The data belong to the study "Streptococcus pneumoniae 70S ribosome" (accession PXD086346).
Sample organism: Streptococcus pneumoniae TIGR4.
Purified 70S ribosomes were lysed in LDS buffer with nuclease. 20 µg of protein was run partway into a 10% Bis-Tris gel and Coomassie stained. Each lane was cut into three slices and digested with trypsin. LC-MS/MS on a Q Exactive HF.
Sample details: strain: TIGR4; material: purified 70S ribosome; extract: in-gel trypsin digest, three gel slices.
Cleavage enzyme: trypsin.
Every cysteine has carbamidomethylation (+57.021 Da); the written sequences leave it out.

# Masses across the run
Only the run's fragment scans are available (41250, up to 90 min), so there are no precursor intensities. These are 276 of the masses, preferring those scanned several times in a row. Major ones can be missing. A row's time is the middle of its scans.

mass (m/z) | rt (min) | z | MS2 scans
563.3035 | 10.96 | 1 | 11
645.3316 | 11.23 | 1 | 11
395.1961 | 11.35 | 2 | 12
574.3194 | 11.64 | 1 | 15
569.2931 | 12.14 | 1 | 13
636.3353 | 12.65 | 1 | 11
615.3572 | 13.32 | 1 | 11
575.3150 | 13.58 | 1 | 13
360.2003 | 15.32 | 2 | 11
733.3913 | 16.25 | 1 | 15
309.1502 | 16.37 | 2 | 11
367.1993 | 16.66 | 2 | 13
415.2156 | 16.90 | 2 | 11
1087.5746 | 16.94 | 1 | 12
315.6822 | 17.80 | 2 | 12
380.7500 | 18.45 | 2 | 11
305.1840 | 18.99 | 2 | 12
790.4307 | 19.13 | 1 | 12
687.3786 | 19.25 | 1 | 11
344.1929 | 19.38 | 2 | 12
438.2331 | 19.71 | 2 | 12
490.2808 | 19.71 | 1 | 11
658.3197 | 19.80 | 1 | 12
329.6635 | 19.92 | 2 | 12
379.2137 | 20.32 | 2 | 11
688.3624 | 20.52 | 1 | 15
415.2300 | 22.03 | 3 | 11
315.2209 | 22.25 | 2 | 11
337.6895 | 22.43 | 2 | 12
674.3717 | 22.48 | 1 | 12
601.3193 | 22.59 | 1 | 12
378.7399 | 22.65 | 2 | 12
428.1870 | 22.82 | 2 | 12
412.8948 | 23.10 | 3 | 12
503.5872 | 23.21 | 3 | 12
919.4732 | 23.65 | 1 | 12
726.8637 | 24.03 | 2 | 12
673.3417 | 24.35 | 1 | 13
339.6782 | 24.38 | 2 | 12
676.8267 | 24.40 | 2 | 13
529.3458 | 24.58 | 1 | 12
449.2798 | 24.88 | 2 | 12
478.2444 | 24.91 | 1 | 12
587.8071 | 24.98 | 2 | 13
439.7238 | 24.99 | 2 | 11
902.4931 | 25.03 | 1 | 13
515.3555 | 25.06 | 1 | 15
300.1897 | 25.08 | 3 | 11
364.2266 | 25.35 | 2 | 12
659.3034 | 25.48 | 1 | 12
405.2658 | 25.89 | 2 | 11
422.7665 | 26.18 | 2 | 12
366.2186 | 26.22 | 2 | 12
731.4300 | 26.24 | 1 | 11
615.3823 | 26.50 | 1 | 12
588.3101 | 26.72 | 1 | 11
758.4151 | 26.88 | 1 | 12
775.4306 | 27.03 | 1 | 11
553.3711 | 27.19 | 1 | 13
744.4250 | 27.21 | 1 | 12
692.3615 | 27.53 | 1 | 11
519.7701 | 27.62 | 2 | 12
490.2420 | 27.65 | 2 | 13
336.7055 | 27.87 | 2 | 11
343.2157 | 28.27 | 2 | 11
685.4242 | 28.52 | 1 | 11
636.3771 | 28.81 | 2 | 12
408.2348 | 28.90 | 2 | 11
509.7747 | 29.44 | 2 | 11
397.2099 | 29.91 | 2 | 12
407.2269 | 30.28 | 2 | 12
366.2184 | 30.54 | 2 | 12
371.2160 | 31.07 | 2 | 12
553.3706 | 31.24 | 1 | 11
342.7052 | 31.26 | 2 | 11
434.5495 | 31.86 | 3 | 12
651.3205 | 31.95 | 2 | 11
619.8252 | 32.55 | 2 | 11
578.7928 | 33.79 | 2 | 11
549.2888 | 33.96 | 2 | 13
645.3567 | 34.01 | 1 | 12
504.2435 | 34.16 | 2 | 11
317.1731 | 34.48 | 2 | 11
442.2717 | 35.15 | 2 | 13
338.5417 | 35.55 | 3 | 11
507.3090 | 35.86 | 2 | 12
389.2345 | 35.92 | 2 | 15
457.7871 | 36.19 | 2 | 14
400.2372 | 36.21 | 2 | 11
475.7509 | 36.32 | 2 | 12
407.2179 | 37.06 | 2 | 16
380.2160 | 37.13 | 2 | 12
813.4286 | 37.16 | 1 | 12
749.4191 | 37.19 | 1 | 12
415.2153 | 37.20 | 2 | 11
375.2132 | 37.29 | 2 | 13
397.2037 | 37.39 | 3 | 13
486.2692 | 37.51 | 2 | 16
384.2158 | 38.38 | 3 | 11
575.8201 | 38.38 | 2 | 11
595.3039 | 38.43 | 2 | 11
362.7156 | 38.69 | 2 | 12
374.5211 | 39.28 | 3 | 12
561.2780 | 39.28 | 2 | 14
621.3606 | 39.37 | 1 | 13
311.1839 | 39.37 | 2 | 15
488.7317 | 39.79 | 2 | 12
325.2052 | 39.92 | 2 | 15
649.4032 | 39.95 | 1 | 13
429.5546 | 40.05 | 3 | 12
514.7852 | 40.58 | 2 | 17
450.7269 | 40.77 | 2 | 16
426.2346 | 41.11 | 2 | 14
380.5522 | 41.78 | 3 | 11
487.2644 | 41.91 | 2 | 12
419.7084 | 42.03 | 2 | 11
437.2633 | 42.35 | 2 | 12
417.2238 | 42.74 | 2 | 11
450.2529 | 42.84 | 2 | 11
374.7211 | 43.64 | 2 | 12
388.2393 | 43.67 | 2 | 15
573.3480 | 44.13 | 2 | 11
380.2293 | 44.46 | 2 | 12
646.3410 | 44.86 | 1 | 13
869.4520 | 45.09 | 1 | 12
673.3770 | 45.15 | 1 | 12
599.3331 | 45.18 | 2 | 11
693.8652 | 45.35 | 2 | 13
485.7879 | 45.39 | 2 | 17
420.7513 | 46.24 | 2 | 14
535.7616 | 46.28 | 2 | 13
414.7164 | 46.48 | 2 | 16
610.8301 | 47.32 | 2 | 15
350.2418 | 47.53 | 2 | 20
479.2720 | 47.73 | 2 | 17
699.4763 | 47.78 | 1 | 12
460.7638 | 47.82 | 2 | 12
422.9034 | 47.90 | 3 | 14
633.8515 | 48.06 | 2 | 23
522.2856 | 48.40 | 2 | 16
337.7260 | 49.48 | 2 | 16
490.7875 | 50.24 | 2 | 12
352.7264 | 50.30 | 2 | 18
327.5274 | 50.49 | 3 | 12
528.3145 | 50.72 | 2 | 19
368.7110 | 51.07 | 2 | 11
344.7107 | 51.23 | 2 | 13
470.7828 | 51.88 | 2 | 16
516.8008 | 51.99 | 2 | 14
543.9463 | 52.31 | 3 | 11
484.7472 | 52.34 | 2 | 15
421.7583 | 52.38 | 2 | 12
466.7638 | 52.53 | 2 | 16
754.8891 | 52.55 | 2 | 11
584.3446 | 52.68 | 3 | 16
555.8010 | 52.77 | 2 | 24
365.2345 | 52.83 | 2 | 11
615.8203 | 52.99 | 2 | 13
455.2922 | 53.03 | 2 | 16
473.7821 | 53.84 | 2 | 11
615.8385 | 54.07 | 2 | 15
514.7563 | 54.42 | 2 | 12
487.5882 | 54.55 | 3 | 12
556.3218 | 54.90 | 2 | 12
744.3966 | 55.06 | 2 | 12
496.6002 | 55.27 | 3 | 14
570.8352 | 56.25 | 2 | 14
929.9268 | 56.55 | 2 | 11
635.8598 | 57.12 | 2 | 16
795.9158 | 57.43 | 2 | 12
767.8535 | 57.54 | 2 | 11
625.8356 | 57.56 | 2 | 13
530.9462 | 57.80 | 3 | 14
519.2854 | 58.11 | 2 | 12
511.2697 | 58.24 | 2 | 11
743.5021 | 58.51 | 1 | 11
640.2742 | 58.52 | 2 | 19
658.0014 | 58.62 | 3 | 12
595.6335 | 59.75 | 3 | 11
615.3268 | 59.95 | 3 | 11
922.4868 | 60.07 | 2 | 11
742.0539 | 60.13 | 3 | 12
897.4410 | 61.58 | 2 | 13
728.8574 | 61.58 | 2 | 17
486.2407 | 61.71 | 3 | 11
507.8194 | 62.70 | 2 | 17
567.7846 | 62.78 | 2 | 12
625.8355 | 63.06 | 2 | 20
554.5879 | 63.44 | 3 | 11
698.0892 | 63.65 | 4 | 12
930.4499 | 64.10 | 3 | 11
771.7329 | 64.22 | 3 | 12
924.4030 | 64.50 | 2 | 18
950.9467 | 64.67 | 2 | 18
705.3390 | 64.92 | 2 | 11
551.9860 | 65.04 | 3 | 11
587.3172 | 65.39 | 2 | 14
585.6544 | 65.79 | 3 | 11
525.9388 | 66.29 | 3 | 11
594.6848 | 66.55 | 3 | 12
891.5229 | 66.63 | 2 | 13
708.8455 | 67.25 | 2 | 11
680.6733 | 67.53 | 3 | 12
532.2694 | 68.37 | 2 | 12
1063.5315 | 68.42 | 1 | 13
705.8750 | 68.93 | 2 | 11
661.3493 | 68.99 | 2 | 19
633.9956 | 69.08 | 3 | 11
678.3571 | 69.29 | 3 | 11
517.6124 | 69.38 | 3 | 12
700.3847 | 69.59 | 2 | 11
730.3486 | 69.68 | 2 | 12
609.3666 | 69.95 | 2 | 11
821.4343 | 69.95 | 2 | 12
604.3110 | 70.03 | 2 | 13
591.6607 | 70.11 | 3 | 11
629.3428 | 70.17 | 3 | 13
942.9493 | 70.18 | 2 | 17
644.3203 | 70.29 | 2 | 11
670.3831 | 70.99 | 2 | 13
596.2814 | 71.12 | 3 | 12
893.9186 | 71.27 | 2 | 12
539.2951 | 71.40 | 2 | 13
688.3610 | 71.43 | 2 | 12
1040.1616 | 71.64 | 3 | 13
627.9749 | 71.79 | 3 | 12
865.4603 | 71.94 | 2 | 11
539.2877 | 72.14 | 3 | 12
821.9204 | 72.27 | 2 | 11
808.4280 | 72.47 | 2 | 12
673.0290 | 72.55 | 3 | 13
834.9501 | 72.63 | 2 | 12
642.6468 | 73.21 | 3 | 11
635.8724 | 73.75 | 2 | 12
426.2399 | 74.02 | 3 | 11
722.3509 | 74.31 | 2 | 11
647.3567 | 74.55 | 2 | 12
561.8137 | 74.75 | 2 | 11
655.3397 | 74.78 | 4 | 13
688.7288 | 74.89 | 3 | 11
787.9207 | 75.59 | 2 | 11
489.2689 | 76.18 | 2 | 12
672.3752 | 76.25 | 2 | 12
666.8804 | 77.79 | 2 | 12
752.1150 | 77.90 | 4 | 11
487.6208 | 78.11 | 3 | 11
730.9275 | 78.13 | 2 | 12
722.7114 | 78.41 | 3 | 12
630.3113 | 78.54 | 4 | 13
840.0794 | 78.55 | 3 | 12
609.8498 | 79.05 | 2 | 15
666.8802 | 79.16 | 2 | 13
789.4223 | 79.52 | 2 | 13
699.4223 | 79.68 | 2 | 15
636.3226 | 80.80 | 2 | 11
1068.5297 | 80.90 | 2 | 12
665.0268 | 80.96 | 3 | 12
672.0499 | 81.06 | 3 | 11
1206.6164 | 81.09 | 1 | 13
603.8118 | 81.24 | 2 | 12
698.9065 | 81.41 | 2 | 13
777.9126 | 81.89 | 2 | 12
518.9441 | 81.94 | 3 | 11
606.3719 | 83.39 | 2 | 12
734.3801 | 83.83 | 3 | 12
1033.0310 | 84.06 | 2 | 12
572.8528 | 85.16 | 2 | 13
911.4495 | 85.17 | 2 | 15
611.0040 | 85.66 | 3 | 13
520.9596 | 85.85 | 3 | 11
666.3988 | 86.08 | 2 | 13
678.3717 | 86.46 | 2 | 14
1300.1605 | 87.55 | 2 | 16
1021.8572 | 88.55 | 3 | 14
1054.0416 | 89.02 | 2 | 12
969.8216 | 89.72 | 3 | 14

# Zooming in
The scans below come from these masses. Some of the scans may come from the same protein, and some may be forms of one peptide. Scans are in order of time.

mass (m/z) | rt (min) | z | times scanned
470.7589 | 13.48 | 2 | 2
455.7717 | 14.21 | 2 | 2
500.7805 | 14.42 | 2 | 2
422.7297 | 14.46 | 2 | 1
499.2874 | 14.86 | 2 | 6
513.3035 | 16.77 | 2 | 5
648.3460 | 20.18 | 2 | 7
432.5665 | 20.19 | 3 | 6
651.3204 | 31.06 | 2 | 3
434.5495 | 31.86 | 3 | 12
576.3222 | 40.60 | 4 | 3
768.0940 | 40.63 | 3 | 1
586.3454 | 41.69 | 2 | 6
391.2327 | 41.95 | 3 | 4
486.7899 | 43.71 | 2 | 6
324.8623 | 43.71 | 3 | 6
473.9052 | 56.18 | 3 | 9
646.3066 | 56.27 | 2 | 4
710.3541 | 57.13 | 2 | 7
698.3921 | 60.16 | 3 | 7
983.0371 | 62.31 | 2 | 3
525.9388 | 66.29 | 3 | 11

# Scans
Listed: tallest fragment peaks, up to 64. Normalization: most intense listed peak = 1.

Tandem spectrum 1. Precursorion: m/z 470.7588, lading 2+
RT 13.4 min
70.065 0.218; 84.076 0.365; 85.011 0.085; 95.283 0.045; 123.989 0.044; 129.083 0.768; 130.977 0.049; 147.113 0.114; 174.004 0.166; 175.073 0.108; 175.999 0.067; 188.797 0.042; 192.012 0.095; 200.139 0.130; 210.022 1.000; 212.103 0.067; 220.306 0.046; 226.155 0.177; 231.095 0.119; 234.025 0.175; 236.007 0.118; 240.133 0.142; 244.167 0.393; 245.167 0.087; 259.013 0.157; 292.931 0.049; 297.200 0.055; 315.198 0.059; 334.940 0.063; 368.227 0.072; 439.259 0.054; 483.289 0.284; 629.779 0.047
Putative IDs: {"EEAKPAAPK": "95%"}
Source protein: Translation initiation factor IF-2 (infB, Q97S57)
Peak assignments: [(70.065, "imm(P)"), (147.113, "y_1"), (226.155, "y_2-H2O"), (231.095, "a_2"), (240.133, "internal-PAA"), (244.167, "y_2"), (315.198, "y_3"), (368.227, "y_4-H2O"), (483.289, "y_5")]

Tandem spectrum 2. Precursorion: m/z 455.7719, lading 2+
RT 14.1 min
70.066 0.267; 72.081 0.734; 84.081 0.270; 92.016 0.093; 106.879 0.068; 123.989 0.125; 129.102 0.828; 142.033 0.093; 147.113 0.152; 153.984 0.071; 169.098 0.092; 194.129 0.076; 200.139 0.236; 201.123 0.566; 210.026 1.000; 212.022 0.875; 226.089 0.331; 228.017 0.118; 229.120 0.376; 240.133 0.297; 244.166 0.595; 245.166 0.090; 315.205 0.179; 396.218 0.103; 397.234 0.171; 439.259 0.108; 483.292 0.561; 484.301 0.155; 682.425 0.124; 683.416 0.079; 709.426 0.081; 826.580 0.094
Putative IDs: {"VEAKPAAPK": "99%"}
Source protein: Translation initiation factor IF-2 (infB, Q97S57)
Peak assignments: [(70.066, "imm(P)"), (72.081, "imm(V)"), (84.081, "imm(K-NH3)"), (129.102, "y_1-H2O"), (147.113, "y_1"), (169.098, "internal-PA"), (200.139, "internal-AK"), (201.123, "a_2"), (229.120, "b_2"), (240.133, "internal-PAA"), (244.166, "y_2"), (315.205, "y_3"), (397.234, "y_8-H2O^2+"), (483.292, "y_5"), (682.425, "y_7")]

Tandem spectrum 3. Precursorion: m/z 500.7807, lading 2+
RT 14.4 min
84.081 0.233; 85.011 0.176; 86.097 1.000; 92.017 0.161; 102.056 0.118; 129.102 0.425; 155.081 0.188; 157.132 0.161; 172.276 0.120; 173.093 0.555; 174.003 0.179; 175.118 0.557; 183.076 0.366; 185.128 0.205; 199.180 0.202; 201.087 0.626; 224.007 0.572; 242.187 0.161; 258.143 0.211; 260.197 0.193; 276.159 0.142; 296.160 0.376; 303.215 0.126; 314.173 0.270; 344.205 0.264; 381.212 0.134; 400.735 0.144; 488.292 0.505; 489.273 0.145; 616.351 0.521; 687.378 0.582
Putative IDs: {"EALAQANKR": "99%"}
Source protein: Translation initiation factor IF-2 (infB, Q97S57)
Peak assignments: [(84.081, "imm(K-NH3)"), (86.097, "imm(L/I)"), (102.056, "a_1"), (157.132, "internal-AL-CO"), (173.093, "a_2"), (175.118, "y_1"), (183.076, "b_2-H2O"), (185.128, "internal-AL"), (201.087, "b_2"), (296.160, "b_3-H2O"), (303.215, "y_2"), (314.173, "b_3"), (344.205, "y_6^2+"), (400.735, "y_7^2+"), (488.292, "y_4"), (616.351, "y_5"), (687.378, "y_6")]

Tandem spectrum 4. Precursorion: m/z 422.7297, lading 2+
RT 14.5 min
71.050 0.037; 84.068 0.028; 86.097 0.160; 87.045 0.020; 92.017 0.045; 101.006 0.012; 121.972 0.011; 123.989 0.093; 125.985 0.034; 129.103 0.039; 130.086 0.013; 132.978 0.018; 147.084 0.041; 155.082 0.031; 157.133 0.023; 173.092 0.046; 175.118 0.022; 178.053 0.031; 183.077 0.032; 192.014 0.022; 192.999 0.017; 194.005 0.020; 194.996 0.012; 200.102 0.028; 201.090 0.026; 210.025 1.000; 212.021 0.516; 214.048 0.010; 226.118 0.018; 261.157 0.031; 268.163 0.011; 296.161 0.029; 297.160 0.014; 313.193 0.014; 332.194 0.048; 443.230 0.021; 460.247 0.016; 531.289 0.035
Relative to scan 3, the neutral mass is about 156.10 Da lighter. Recurring here: scan 3's b_2. Moved by the same mass: scan 3's y_4 to 332.194 (y_3 here), y_5 to 460.247 (y_4 here), y_6 to 531.289 (y_5 here).
Putative IDs: {"EALAQANK": "99%"}
Source protein: Translation initiation factor IF-2 (infB, Q97S57)
Peak assignments: [(86.097, "imm(L/I)"), (129.103, "y_1-H2O"), (130.086, "y_1-NH3"), (173.092, "a_2"), (183.077, "b_2-H2O"), (201.090, "b_2"), (261.157, "y_2"), (296.161, "b_3-H2O"), (332.194, "y_3"), (443.230, "y_4-NH3"), (460.247, "y_4"), (531.289, "y_5")]

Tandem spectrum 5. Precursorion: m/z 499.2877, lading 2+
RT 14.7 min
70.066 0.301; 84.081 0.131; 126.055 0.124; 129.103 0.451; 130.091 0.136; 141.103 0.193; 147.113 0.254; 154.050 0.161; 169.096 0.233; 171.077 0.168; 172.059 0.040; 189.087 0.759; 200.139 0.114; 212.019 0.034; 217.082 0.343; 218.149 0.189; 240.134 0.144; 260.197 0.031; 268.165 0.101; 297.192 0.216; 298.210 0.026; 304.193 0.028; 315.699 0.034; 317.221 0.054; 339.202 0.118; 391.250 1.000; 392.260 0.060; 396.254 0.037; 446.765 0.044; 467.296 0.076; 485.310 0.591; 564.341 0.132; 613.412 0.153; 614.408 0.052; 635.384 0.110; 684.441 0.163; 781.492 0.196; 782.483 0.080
Putative IDs: {"SEPAKPAVAK": "99%"}
Source protein: Translation initiation factor IF-2 (infB, Q97S57)
Peak assignments: [(70.066, "imm(P)"), (84.081, "imm(K-NH3)"), (129.103, "y_1-H2O"), (141.103, "internal-PA-CO"), (147.113, "y_1"), (169.096, "internal-PA"), (189.087, "a_2"), (200.139, "y_2-H2O"), (217.082, "b_2"), (218.149, "y_2"), (268.165, "internal-PAV"), (297.192, "internal-PAK"), (317.221, "y_3"), (339.202, "internal-PAVA"), (391.250, "y_8^2+"), (446.765, "y_9-H2O^2+"), (485.310, "y_5"), (684.441, "y_7"), (781.492, "y_8")]

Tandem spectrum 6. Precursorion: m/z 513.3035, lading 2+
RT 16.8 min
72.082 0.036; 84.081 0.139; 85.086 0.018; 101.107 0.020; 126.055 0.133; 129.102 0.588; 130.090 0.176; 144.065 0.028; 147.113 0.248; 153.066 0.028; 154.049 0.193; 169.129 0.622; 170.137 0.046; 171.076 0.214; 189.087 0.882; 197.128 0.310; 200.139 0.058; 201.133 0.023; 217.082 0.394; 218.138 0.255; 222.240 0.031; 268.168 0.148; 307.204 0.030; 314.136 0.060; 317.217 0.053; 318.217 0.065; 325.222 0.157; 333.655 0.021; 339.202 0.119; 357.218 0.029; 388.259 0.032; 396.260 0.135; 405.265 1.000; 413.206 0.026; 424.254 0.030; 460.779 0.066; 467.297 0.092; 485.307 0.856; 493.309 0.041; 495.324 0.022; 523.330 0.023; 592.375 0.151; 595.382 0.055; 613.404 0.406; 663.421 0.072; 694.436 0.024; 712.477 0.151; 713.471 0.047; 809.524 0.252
Putative IDs: {"SEPVKPAVAK": "99%"}
Source protein: Translation initiation factor IF-2 (infB, Q97S57)
Peak assignments: [(72.082, "imm(V)"), (84.081, "imm(K-NH3)"), (85.086, "imm(K-NH3) iso1"), (101.107, "imm(K)"), (129.102, "y_1-H2O"), (147.113, "y_1"), (189.087, "a_2"), (197.128, "internal-PV"), (200.139, "y_2-H2O"), (217.082, "b_2"), (268.168, "internal-PAV"), (307.204, "y_6^2+"), (314.136, "b_3"), (317.217, "y_3"), (325.222, "internal-PVK"), (339.202, "internal-PAVA"), (388.259, "y_4"), (396.260, "internal-VKPA"), (405.265, "y_8^2+"), (413.206, "b_4"), (460.779, "y_9-H2O^2+"), (485.307, "y_5"), (613.404, "y_6"), (712.477, "y_7"), (809.524, "y_8")]

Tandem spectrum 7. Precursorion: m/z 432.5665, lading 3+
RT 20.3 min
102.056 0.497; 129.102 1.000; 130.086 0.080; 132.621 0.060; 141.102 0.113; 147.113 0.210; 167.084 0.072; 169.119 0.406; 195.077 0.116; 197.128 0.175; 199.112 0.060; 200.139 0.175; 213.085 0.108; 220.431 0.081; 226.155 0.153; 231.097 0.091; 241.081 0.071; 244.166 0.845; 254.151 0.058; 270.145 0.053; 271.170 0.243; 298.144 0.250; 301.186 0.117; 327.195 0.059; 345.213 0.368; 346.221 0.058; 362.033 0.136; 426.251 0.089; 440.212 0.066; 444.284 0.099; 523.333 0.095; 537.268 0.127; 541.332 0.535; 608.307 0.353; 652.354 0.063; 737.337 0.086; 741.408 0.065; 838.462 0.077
Putative IDs: {"EEAKPAEPVTPK": "99%"}
Source protein: Translation initiation factor IF-2 (infB, Q97S57)
Peak assignments: [(102.056, "a_1"), (129.102, "y_1-H2O"), (130.086, "y_1-NH3"), (147.113, "y_1"), (197.128, "internal-PV"), (200.139, "internal-AK"), (226.155, "y_2-H2O"), (231.097, "a_2"), (241.081, "b_2-H2O"), (244.166, "y_2"), (271.170, "y_5^2+"), (345.213, "y_3"), (440.212, "b_4-H2O"), (444.284, "y_4"), (523.333, "y_5-H2O"), (537.268, "b_5-H2O"), (541.332, "y_5"), (608.307, "b_6-H2O"), (652.354, "y_6-H2O"), (737.337, "b_7-H2O"), (741.408, "y_7"), (838.462, "y_8")]

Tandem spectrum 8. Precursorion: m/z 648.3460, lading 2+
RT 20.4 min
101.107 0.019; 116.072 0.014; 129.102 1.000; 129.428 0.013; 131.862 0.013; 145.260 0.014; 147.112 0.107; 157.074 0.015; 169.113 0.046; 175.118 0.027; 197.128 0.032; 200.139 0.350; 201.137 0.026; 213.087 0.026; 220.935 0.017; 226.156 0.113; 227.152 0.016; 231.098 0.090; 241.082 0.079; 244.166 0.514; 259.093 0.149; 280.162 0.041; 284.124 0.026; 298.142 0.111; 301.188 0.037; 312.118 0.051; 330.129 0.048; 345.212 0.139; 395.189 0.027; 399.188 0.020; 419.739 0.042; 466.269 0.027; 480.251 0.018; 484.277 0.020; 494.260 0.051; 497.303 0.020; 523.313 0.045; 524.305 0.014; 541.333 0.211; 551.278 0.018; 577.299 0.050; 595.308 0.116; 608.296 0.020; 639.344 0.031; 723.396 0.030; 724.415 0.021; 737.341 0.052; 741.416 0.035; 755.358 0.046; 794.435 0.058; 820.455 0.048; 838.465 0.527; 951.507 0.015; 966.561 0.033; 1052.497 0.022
The same neutral mass as scan 7, at another charge and at about the same time. Shared peaks include scan 7's y_1, y_2, y_3, y_5, y_7 and y_8.
Putative IDs: {"EEAKPAEPVTPK": "99%"}
Source protein: Translation initiation factor IF-2 (infB, Q97S57)
Peak assignments: [(101.107, "imm(K)"), (129.102, "y_1-H2O"), (147.112, "y_1"), (197.128, "internal-PV"), (200.139, "internal-AK"), (226.156, "y_2-H2O"), (231.098, "a_2"), (241.082, "b_2-H2O"), (244.166, "y_2"), (259.093, "b_2"), (312.118, "b_3-H2O"), (330.129, "b_3"), (345.212, "y_3"), (419.739, "y_8^2+"), (494.260, "internal-PAEPV"), (524.305, "y_5-NH3"), (541.333, "y_5"), (595.308, "internal-PAEPVT"), (608.296, "b_6-H2O"), (639.344, "precursor-H2O^2+"), (723.396, "y_7-H2O"), (737.341, "b_7-H2O"), (741.416, "y_7"), (755.358, "b_7"), (820.455, "y_8-H2O"), (838.465, "y_8"), (966.561, "y_9")]

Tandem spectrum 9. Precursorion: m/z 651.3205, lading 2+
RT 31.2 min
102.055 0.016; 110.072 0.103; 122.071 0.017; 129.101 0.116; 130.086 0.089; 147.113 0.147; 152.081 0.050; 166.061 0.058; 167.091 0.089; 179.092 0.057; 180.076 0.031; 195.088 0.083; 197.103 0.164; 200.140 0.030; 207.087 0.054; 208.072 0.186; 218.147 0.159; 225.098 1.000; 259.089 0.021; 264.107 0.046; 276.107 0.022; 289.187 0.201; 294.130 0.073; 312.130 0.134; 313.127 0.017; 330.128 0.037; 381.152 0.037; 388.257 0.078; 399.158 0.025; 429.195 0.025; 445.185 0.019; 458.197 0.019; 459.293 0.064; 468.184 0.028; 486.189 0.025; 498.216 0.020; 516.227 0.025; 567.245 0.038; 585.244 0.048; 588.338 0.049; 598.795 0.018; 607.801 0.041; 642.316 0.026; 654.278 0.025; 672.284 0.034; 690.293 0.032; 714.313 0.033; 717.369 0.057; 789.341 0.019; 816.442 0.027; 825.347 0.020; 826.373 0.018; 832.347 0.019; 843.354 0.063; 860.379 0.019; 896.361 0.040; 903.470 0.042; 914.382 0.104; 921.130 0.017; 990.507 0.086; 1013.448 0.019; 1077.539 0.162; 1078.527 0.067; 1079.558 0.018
Putative IDs: {"SHSSSVEEAVAAK": "99%"}
Source protein: Translation initiation factor IF-2 (infB, Q97S57)
Peak assignments: [(102.055, "imm(E)"), (110.072, "imm(H)"), (129.101, "y_1-H2O"), (130.086, "y_1-NH3"), (147.113, "y_1"), (197.103, "a_2"), (200.140, "y_2-H2O"), (207.087, "b_2-H2O"), (218.147, "y_2"), (225.098, "b_2"), (259.089, "internal-EE"), (289.187, "y_3"), (312.130, "b_3"), (330.128, "internal-EEA"), (381.152, "b_4-H2O"), (388.257, "y_4"), (399.158, "b_4"), (429.195, "internal-VEEA"), (458.197, "a_5"), (459.293, "y_5"), (468.184, "b_5-H2O"), (486.189, "b_5"), (498.216, "b_10-H2O^2+"), (567.245, "b_6-H2O"), (588.338, "y_6"), (598.795, "y_12-H2O^2+"), (607.801, "y_12^2+"), (642.316, "precursor-H2O^2+"), (714.313, "b_7"), (717.369, "y_7"), (816.442, "y_8"), (825.347, "b_8-H2O"), (843.354, "b_8"), (896.361, "b_9-H2O"), (903.470, "y_9"), (914.382, "b_9"), (990.507, "y_10"), (1013.448, "b_10"), (1077.539, "y_11")]

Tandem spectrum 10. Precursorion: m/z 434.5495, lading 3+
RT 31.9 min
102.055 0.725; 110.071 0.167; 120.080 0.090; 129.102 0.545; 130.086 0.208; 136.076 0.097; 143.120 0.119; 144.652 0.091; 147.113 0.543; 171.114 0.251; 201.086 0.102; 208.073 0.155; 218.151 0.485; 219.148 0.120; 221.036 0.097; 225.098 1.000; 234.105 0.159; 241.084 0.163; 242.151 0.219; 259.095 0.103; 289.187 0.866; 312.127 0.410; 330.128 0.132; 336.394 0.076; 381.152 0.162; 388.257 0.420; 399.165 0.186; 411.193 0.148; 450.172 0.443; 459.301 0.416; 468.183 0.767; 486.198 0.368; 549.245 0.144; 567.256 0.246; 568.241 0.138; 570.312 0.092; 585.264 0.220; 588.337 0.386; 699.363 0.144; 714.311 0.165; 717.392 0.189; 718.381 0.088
Same neutral mass as scan 9, at another charge. Recurring here: that scan's b_5, b_7, y_1, y_2, y_3, y_4, y_5 and y_6.
Putative IDs: {"SHSSSVEEAVAAK": "99%"}
Source protein: Translation initiation factor IF-2 (infB, Q97S57)
Peak assignments: [(102.055, "imm(E)"), (110.071, "imm(H)"), (129.102, "y_1-H2O"), (130.086, "y_1-NH3"), (143.120, "internal-AV-CO"), (147.113, "y_1"), (171.114, "internal-AV"), (201.086, "internal-EA"), (218.151, "y_2"), (225.098, "b_2"), (241.084, "internal-EE-H2O"), (242.151, "internal-AVA"), (259.095, "internal-EE"), (289.187, "y_3"), (312.127, "b_3"), (330.128, "internal-EEA"), (381.152, "b_4-H2O"), (388.257, "y_4"), (399.165, "b_4"), (459.301, "y_5"), (468.183, "b_5-H2O"), (486.198, "b_5"), (567.256, "b_6-H2O"), (585.264, "b_6"), (588.337, "y_6"), (699.363, "y_7-H2O"), (714.311, "b_7")]

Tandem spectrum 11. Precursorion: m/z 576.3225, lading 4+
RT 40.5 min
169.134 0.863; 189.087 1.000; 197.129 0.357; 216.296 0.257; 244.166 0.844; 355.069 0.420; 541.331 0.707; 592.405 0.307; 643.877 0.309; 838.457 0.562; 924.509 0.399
Compared with scan 7, this peptide measures about 1006.58 Da heavier. The peaks in common include scan 7's y_2, y_5 and y_8.
Putative IDs: {"SEPVKPAVAKEEAKPAEPVTPK": "60%"}
Source protein: Translation initiation factor IF-2 (infB, Q97S57), if the peptide is right
Peak assignments: [(169.134, "internal-PV-CO"), (189.087, "a_2"), (197.129, "internal-PV"), (244.166, "y_2"), (541.331, "y_5"), (838.457, "y_8")]

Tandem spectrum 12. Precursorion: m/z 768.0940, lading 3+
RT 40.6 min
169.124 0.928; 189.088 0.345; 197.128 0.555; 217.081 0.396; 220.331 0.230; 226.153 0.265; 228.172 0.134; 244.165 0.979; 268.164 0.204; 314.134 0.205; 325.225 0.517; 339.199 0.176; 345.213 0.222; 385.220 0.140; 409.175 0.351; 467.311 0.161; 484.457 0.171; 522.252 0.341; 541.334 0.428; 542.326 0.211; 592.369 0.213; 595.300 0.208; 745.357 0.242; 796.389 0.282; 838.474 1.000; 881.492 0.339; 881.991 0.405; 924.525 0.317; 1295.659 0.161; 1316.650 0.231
Compared with scan 7, the neutral mass is about 1006.58 Da heavier. The peaks in common include that scan's y_2, y_3, y_5 and y_8.
Putative IDs: {"SEPVKPAVAKEEAKPAEPVTPK": "90%"}
Source protein: Translation initiation factor IF-2 (infB, Q97S57)
Peak assignments: [(189.088, "a_2"), (217.081, "b_2"), (226.153, "y_2-H2O"), (244.165, "y_2"), (268.164, "internal-PAV"), (314.134, "b_3"), (325.225, "internal-PVK"), (345.213, "y_3"), (541.334, "y_5"), (838.474, "y_8"), (881.492, "y_17^2+"), (881.991, "y_17^2+ iso1")]

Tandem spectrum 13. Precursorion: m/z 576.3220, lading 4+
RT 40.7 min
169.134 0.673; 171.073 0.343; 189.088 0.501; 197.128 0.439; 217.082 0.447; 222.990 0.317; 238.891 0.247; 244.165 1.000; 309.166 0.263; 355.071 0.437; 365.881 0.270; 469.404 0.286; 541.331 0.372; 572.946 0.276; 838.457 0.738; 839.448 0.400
The same neutral mass as scan 12, in a different charge state and at about the same time. The peaks in common include scan 12's b_2, y_2, y_5 and y_8.
Putative IDs: {"SEPVKPAVAKEEAKPAEPVTPK": "60%"}
Source protein: Translation initiation factor IF-2 (infB, Q97S57), if the peptide is right
Peak assignments: [(169.134, "internal-PV-CO"), (189.088, "a_2"), (197.128, "internal-PV"), (217.082, "b_2"), (244.165, "y_2"), (541.331, "y_5"), (838.457, "y_8")]

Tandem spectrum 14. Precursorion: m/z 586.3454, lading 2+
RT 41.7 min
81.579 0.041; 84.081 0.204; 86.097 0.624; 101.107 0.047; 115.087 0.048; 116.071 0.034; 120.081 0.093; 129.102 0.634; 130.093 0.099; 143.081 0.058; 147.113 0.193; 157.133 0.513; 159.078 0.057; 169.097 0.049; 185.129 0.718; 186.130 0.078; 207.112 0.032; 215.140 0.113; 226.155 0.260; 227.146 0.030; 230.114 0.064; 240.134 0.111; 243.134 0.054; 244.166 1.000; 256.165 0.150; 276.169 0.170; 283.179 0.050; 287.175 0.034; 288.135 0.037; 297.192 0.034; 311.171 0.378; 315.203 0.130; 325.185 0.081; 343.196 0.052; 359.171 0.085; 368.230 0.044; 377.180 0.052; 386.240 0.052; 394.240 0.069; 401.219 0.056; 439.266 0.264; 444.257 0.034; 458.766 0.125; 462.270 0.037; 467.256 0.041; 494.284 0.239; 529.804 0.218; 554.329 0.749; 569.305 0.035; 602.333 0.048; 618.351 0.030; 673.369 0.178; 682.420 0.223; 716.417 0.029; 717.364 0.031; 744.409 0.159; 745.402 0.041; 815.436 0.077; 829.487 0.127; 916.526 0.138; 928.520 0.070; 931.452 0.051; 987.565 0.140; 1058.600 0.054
Putative IDs: {"IAASFKPAAAPK": "99%"}
Source protein: Translation initiation factor IF-2 (infB, Q97S57)
Peak assignments: [(84.081, "imm(K-NH3)"), (86.097, "imm(L/I)"), (101.107, "imm(K)"), (115.087, "internal-AA-CO"), (120.081, "imm(F)"), (129.102, "y_1-H2O"), (143.081, "internal-AA"), (147.113, "y_1"), (157.133, "a_2"), (159.078, "internal-AS"), (169.097, "internal-PA"), (185.129, "b_2"), (186.130, "b_2 iso1"), (226.155, "y_2-H2O"), (230.114, "internal-AAS"), (240.134, "internal-PAA"), (244.166, "y_2"), (256.165, "b_3"), (276.169, "internal-FK"), (297.192, "y_3-H2O"), (311.171, "internal-PAAA"), (315.203, "y_3"), (325.185, "b_4-H2O"), (343.196, "b_4"), (368.230, "y_4-H2O"), (377.180, "internal-AASF"), (386.240, "y_4"), (444.257, "internal-FKPA"), (458.766, "y_9^2+"), (494.284, "y_10^2+"), (529.804, "y_11^2+"), (554.329, "y_6"), (682.420, "y_7"), (829.487, "y_8"), (916.526, "y_9"), (928.520, "b_10"), (987.565, "y_10"), (1058.600, "y_11")]

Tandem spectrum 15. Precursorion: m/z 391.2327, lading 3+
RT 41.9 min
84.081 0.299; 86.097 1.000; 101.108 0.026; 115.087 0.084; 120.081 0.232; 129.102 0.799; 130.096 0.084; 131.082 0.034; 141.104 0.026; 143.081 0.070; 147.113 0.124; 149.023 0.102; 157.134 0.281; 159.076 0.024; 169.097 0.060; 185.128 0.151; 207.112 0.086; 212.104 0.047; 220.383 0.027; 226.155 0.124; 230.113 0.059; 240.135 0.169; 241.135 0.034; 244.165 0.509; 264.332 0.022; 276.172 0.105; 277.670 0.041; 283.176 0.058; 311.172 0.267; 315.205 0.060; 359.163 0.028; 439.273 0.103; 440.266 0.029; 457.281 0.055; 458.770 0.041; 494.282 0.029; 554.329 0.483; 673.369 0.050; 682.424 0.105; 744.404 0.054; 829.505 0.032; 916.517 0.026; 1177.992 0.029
The same neutral mass as scan 14, at another charge and at about the same time. The peaks in common include that scan's y_2, y_3, y_6, y_7, y_8, y_9, y_9^2+ and y_10^2+.
Putative IDs: {"IAASFKPAAAPK": "99%"}
Source protein: Translation initiation factor IF-2 (infB, Q97S57)
Peak assignments: [(84.081, "imm(K-NH3)"), (86.097, "imm(L/I)"), (101.108, "imm(K)"), (115.087, "internal-AA-CO"), (120.081, "imm(F)"), (129.102, "y_1-H2O"), (131.082, "internal-AS-CO"), (143.081, "internal-AA"), (147.113, "y_1"), (157.134, "a_2"), (159.076, "internal-AS"), (169.097, "internal-PA"), (185.128, "b_2"), (212.104, "internal-AAS-H2O"), (226.155, "y_2-H2O"), (230.113, "internal-AAS"), (240.135, "internal-PAA"), (244.165, "y_2"), (276.172, "internal-FK"), (277.670, "y_6^2+"), (311.172, "internal-PAAA"), (315.205, "y_3"), (457.281, "y_5"), (458.770, "y_9^2+"), (494.282, "y_10^2+"), (554.329, "y_6"), (682.424, "y_7"), (829.505, "y_8"), (916.517, "y_9")]

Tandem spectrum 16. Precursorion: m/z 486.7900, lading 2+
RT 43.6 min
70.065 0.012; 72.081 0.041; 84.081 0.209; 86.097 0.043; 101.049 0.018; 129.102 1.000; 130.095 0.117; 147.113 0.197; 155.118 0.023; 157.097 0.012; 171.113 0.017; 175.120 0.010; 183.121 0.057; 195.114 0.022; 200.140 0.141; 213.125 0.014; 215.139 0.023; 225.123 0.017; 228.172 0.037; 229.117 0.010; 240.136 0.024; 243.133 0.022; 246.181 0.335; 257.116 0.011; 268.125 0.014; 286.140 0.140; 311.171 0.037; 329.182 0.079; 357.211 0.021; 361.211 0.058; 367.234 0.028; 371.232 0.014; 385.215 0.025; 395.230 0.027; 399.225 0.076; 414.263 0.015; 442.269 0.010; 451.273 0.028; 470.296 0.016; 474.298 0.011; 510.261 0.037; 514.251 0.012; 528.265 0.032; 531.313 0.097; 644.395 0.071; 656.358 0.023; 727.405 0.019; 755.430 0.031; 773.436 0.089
Putative IDs: {"AKELGLDVK": "99%"}
Source protein: Translation initiation factor IF-2 (infB, Q97S57)
Peak assignments: [(72.081, "imm(V)"), (84.081, "imm(K-NH3)"), (86.097, "imm(L/I)"), (129.102, "y_1-H2O"), (147.113, "y_1"), (200.140, "b_2"), (213.125, "b_4-NH3^2+"), (228.172, "y_2-H2O"), (246.181, "y_2"), (286.140, "internal-GLD"), (311.171, "b_3-H2O"), (329.182, "b_3"), (361.211, "y_3"), (371.232, "internal-KEL"), (399.225, "internal-LGLD"), (442.269, "b_4"), (451.273, "y_8^2+"), (474.298, "y_4"), (531.313, "y_5"), (644.395, "y_6"), (727.405, "b_7"), (755.430, "y_7-H2O"), (773.436, "y_7")]

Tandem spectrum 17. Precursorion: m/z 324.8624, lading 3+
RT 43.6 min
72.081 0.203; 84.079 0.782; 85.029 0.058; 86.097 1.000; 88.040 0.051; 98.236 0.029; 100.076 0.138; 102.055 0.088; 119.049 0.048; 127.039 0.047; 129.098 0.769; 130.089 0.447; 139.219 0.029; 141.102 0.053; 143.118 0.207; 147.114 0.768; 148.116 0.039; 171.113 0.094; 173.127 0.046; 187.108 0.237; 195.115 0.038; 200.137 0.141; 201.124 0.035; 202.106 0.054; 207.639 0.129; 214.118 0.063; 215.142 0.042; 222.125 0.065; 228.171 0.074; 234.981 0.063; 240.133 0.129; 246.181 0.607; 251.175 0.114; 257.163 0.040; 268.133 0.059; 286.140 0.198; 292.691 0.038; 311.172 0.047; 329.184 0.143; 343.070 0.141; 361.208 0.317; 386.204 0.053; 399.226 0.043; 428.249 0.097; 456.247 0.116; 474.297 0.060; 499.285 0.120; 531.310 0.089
The same neutral mass as scan 16, at another charge and at about the same time. Shared peaks include that scan's b_2, b_3, y_1, y_2, y_3, y_4 and y_5.
Putative IDs: {"AKELGLDVK": "99%"}
Source protein: Translation initiation factor IF-2 (infB, Q97S57)
Peak assignments: [(72.081, "imm(V)"), (84.079, "imm(K-NH3)"), (86.097, "imm(L/I)"), (88.040, "imm(D)"), (102.055, "imm(E)"), (130.089, "y_1-NH3"), (143.118, "internal-LG-CO"), (147.114, "y_1"), (148.116, "y_1 iso1"), (171.113, "internal-LG"), (200.137, "b_2"), (228.171, "y_2-H2O"), (246.181, "y_2"), (286.140, "internal-GLD"), (311.172, "b_3-H2O"), (329.184, "b_3"), (361.208, "y_3"), (399.226, "internal-LGLD"), (428.249, "internal-KELG"), (474.297, "y_4"), (499.285, "b_5"), (531.310, "y_5")]

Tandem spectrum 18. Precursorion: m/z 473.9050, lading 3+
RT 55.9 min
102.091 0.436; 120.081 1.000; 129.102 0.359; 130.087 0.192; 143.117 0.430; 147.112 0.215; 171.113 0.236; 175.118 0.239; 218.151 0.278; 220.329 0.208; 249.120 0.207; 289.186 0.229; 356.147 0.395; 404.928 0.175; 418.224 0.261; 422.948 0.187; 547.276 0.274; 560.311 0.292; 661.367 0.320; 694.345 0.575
Putative IDs: {"KEPEEIFEEAAK": "99%"}
Source protein: Translation initiation factor IF-2 (infB, Q97S57)
Peak assignments: [(120.081, "imm(F)"), (129.102, "y_1-H2O"), (130.087, "y_1-NH3"), (147.112, "y_1"), (218.151, "y_2"), (289.186, "y_3"), (356.147, "internal-EPE"), (418.224, "y_4"), (547.276, "y_5"), (694.345, "y_6")]

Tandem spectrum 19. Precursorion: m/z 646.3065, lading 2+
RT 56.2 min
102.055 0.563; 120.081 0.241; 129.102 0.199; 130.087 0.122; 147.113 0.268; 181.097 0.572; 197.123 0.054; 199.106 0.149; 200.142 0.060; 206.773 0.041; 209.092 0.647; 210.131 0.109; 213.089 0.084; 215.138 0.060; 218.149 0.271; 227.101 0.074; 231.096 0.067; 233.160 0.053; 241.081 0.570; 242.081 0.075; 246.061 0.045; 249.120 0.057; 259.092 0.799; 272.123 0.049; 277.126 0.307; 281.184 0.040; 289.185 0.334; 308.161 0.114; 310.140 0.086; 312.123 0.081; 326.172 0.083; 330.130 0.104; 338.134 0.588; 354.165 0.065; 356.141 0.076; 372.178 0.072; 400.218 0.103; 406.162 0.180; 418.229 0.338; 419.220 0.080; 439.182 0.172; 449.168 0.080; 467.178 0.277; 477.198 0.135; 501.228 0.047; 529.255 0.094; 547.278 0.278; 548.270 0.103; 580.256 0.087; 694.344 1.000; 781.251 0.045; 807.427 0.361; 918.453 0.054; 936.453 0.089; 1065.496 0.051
Against scan 18, the neutral mass is about 128.09 Da lighter. The peaks in common include scan 18's y_1, y_2, y_3, y_4, y_5 and y_6.
Putative IDs: {"EPEEIFEEAAK": "99%"}
Source protein: Translation initiation factor IF-2 (infB, Q97S57)
Peak assignments: [(102.055, "a_1"), (120.081, "imm(F)"), (129.102, "y_1-H2O"), (130.087, "y_1-NH3"), (147.113, "y_1"), (199.106, "a_2"), (209.092, "b_2-H2O"), (218.149, "y_2"), (227.101, "b_2"), (231.096, "internal-EE-CO"), (241.081, "internal-EE-H2O"), (259.092, "internal-EE"), (272.123, "internal-EAA"), (289.185, "y_3"), (330.130, "internal-EEA"), (338.134, "b_3-H2O"), (354.165, "internal-EEI-H2O"), (356.141, "b_3"), (372.178, "internal-EEI"), (400.218, "y_4-H2O"), (406.162, "internal-FEE"), (418.229, "y_4"), (467.178, "b_4-H2O"), (477.198, "internal-FEEA"), (529.255, "y_5-H2O"), (547.278, "y_5"), (580.256, "b_5-H2O"), (694.344, "y_6"), (807.427, "y_7"), (918.453, "y_8-H2O"), (936.453, "y_8"), (1065.496, "y_9")]

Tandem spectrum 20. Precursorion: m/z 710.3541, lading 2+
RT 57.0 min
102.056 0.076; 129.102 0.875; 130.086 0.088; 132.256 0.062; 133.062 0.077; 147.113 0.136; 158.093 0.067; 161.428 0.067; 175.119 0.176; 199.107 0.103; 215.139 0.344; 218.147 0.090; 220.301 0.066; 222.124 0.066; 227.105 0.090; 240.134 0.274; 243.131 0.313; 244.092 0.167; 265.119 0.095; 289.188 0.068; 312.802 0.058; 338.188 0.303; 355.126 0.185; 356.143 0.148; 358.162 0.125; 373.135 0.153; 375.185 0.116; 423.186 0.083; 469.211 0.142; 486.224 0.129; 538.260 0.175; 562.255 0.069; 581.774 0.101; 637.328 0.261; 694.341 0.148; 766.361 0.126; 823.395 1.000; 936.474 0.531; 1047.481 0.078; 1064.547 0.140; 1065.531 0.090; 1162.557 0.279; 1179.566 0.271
The same neutral mass as scan 18, at another charge. Recurring here: that scan's y_1, y_2, y_3 and y_6.
Putative IDs: {"KEPEEIFEEAAK": "99%"}
Source protein: Translation initiation factor IF-2 (infB, Q97S57)
Peak assignments: [(102.056, "imm(E)"), (129.102, "y_1-H2O"), (130.086, "y_1-NH3"), (147.113, "y_1"), (218.147, "y_2"), (240.134, "b_2-H2O"), (289.188, "y_3"), (356.143, "internal-EPE"), (581.774, "y_10^2+"), (694.341, "y_6"), (936.474, "y_8"), (1047.481, "y_9-H2O"), (1065.531, "y_9"), (1162.557, "y_10")]
Further peaks fit a co-eluting peptide: IEDQLGEVAEYR (2+, m/z 711.35): y_1 175.119, b_3 358.162, b_4 486.224, y_4 538.260, y_5 637.328, y_7 823.395, y_10 1179.566

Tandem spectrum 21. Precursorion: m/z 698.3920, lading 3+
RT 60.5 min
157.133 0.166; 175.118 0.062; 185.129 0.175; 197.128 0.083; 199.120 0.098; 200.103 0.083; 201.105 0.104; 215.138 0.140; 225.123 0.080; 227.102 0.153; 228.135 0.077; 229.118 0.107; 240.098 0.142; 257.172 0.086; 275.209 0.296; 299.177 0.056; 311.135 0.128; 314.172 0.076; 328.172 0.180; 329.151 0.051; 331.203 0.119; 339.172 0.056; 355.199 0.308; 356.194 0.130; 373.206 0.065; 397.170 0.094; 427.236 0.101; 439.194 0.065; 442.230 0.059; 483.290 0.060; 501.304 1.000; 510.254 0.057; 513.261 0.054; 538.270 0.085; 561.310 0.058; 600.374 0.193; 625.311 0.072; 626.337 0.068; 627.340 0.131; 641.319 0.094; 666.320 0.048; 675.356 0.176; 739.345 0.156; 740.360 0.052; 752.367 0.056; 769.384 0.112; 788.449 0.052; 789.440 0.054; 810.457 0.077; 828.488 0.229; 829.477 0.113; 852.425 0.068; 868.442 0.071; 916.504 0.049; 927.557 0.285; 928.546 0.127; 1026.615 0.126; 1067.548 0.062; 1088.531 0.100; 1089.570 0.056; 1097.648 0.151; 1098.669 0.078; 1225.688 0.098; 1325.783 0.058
Putative IDs: {"LAEQAQQVQAVVEVVPEKK": "99%"}
Source protein: Translation initiation factor IF-2 (infB, Q97S57)
Peak assignments: [(157.133, "a_2"), (185.129, "b_2"), (197.128, "internal-VP"), (200.103, "internal-QA"), (227.102, "internal-PE"), (228.135, "internal-QV"), (229.118, "internal-VE"), (275.209, "y_2"), (314.172, "b_3"), (355.199, "internal-PEK"), (356.194, "internal-QQV"), (442.230, "b_4"), (483.290, "y_4-H2O"), (501.304, "y_4"), (513.261, "b_5"), (600.374, "y_5"), (641.319, "b_6"), (752.367, "b_7-NH3"), (769.384, "b_7"), (828.488, "y_7"), (868.442, "b_8"), (927.557, "y_8"), (1026.615, "y_9"), (1067.548, "b_10"), (1097.648, "y_10")]

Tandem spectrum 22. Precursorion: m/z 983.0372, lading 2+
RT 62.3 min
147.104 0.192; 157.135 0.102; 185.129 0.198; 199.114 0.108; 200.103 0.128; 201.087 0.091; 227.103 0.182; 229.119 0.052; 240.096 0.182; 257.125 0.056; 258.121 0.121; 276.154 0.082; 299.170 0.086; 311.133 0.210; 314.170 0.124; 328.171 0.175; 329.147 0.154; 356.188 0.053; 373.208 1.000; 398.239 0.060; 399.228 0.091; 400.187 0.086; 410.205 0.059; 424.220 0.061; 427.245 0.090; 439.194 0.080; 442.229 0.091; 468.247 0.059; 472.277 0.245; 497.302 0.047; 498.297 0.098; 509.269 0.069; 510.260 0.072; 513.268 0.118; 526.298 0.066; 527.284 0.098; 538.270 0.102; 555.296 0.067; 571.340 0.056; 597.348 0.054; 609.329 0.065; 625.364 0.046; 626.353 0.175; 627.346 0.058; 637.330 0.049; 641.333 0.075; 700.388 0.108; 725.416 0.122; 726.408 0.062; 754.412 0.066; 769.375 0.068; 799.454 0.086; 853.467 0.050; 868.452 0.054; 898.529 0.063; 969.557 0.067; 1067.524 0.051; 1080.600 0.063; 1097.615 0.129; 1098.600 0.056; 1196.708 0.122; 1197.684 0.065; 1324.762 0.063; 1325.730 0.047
Compared with scan 21, the neutral mass is about 128.09 Da lighter. Recurring here: that scan's b_2, b_3, b_4, b_5, b_6, b_7 and b_8. Shifted by that mass: that scan's y_4 to 373.208 (y_3 here), y_5 to 472.277 (y_4 here), y_7 to 700.388 (y_6 here), y_8 to 799.454 (y_7 here), y_9 to 898.529 (y_8 here).
Putative IDs: {"LAEQAQQVQAVVEVVPEK": "99%"}
Source protein: Translation initiation factor IF-2 (infB, Q97S57)
Peak assignments: [(157.135, "a_2"), (185.129, "b_2"), (200.103, "internal-QA"), (201.087, "internal-AE"), (227.103, "internal-PE"), (229.119, "internal-VE"), (257.125, "internal-QQ"), (276.154, "y_2"), (299.170, "internal-VQA"), (311.133, "internal-AEQ-H2O"), (314.170, "b_3"), (329.147, "internal-AEQ"), (356.188, "y_3-NH3"), (373.208, "y_3"), (398.239, "internal-VQAV"), (424.220, "b_4-H2O"), (442.229, "b_4"), (472.277, "y_4"), (513.268, "b_5"), (571.340, "y_5"), (641.333, "b_6"), (700.388, "y_6"), (769.375, "b_7"), (799.454, "y_7"), (868.452, "b_8"), (898.529, "y_8"), (969.557, "y_9"), (1080.600, "y_10-NH3"), (1097.615, "y_10"), (1196.708, "y_11"), (1324.762, "y_12")]

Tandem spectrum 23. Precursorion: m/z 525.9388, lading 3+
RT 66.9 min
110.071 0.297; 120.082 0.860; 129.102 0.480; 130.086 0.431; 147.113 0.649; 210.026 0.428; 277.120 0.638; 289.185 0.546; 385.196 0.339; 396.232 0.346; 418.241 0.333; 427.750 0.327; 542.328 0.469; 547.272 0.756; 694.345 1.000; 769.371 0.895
Compared with scan 20, this peptide measures about 156.10 Da heavier. The peaks in common include scan 20's y_1, y_3 and y_6.
Putative IDs: {"RKEPEEIFEEAAK": "90%"}
Source protein: Translation initiation factor IF-2 (infB, Q97S57)
Peak assignments: [(120.082, "imm(F)"), (129.102, "y_1-H2O"), (130.086, "y_1-NH3"), (147.113, "y_1"), (277.120, "internal-FE"), (289.185, "y_3"), (385.196, "b_6^2+"), (396.232, "b_3-H2O"), (547.272, "y_5"), (694.345, "y_6"), (769.371, "b_6")]

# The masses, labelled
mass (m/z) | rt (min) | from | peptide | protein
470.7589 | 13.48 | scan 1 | EEAKPAAPK | infB
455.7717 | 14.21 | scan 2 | VEAKPAAPK | infB
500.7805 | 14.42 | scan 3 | EALAQANKR | infB
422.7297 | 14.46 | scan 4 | EALAQANK | infB
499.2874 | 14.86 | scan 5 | SEPAKPAVAK | infB
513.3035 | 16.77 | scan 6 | SEPVKPAVAK | infB
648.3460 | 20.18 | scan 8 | EEAKPAEPVTPK | infB
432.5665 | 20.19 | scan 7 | EEAKPAEPVTPK | infB
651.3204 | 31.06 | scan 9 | SHSSSVEEAVAAK | infB
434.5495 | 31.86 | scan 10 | SHSSSVEEAVAAK | infB
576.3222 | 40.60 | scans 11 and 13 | SEPVKPAVAKEEAKPAEPVTPK (uncertain) | infB, if the peptide is right
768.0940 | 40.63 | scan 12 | SEPVKPAVAKEEAKPAEPVTPK | infB
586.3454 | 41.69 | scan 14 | IAASFKPAAAPK | infB
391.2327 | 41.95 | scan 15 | IAASFKPAAAPK | infB
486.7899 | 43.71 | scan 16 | AKELGLDVK | infB
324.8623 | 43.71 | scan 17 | AKELGLDVK | infB
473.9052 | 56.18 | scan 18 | KEPEEIFEEAAK | infB
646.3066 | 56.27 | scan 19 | EPEEIFEEAAK | infB
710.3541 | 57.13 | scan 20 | KEPEEIFEEAAK | infB
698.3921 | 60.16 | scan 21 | LAEQAQQVQAVVEVVPEKK | infB
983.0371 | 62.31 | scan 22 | LAEQAQQVQAVVEVVPEK | infB
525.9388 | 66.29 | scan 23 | RKEPEEIFEEAAK | infB

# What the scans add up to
- Scans 1, 2, 3, 4, 5, 6, 7, 8, 9, 10, 12, 14, 15, 16, 17, 18, 19, 20, 21, 22 and 23: 16 peptides of Translation initiation factor IF-2 (infB, Q97S57). These scans cover residues 24-66, 76-94, 104-125 and 255-294 of its 958 residues. Scans 11 and 13 may belong here too.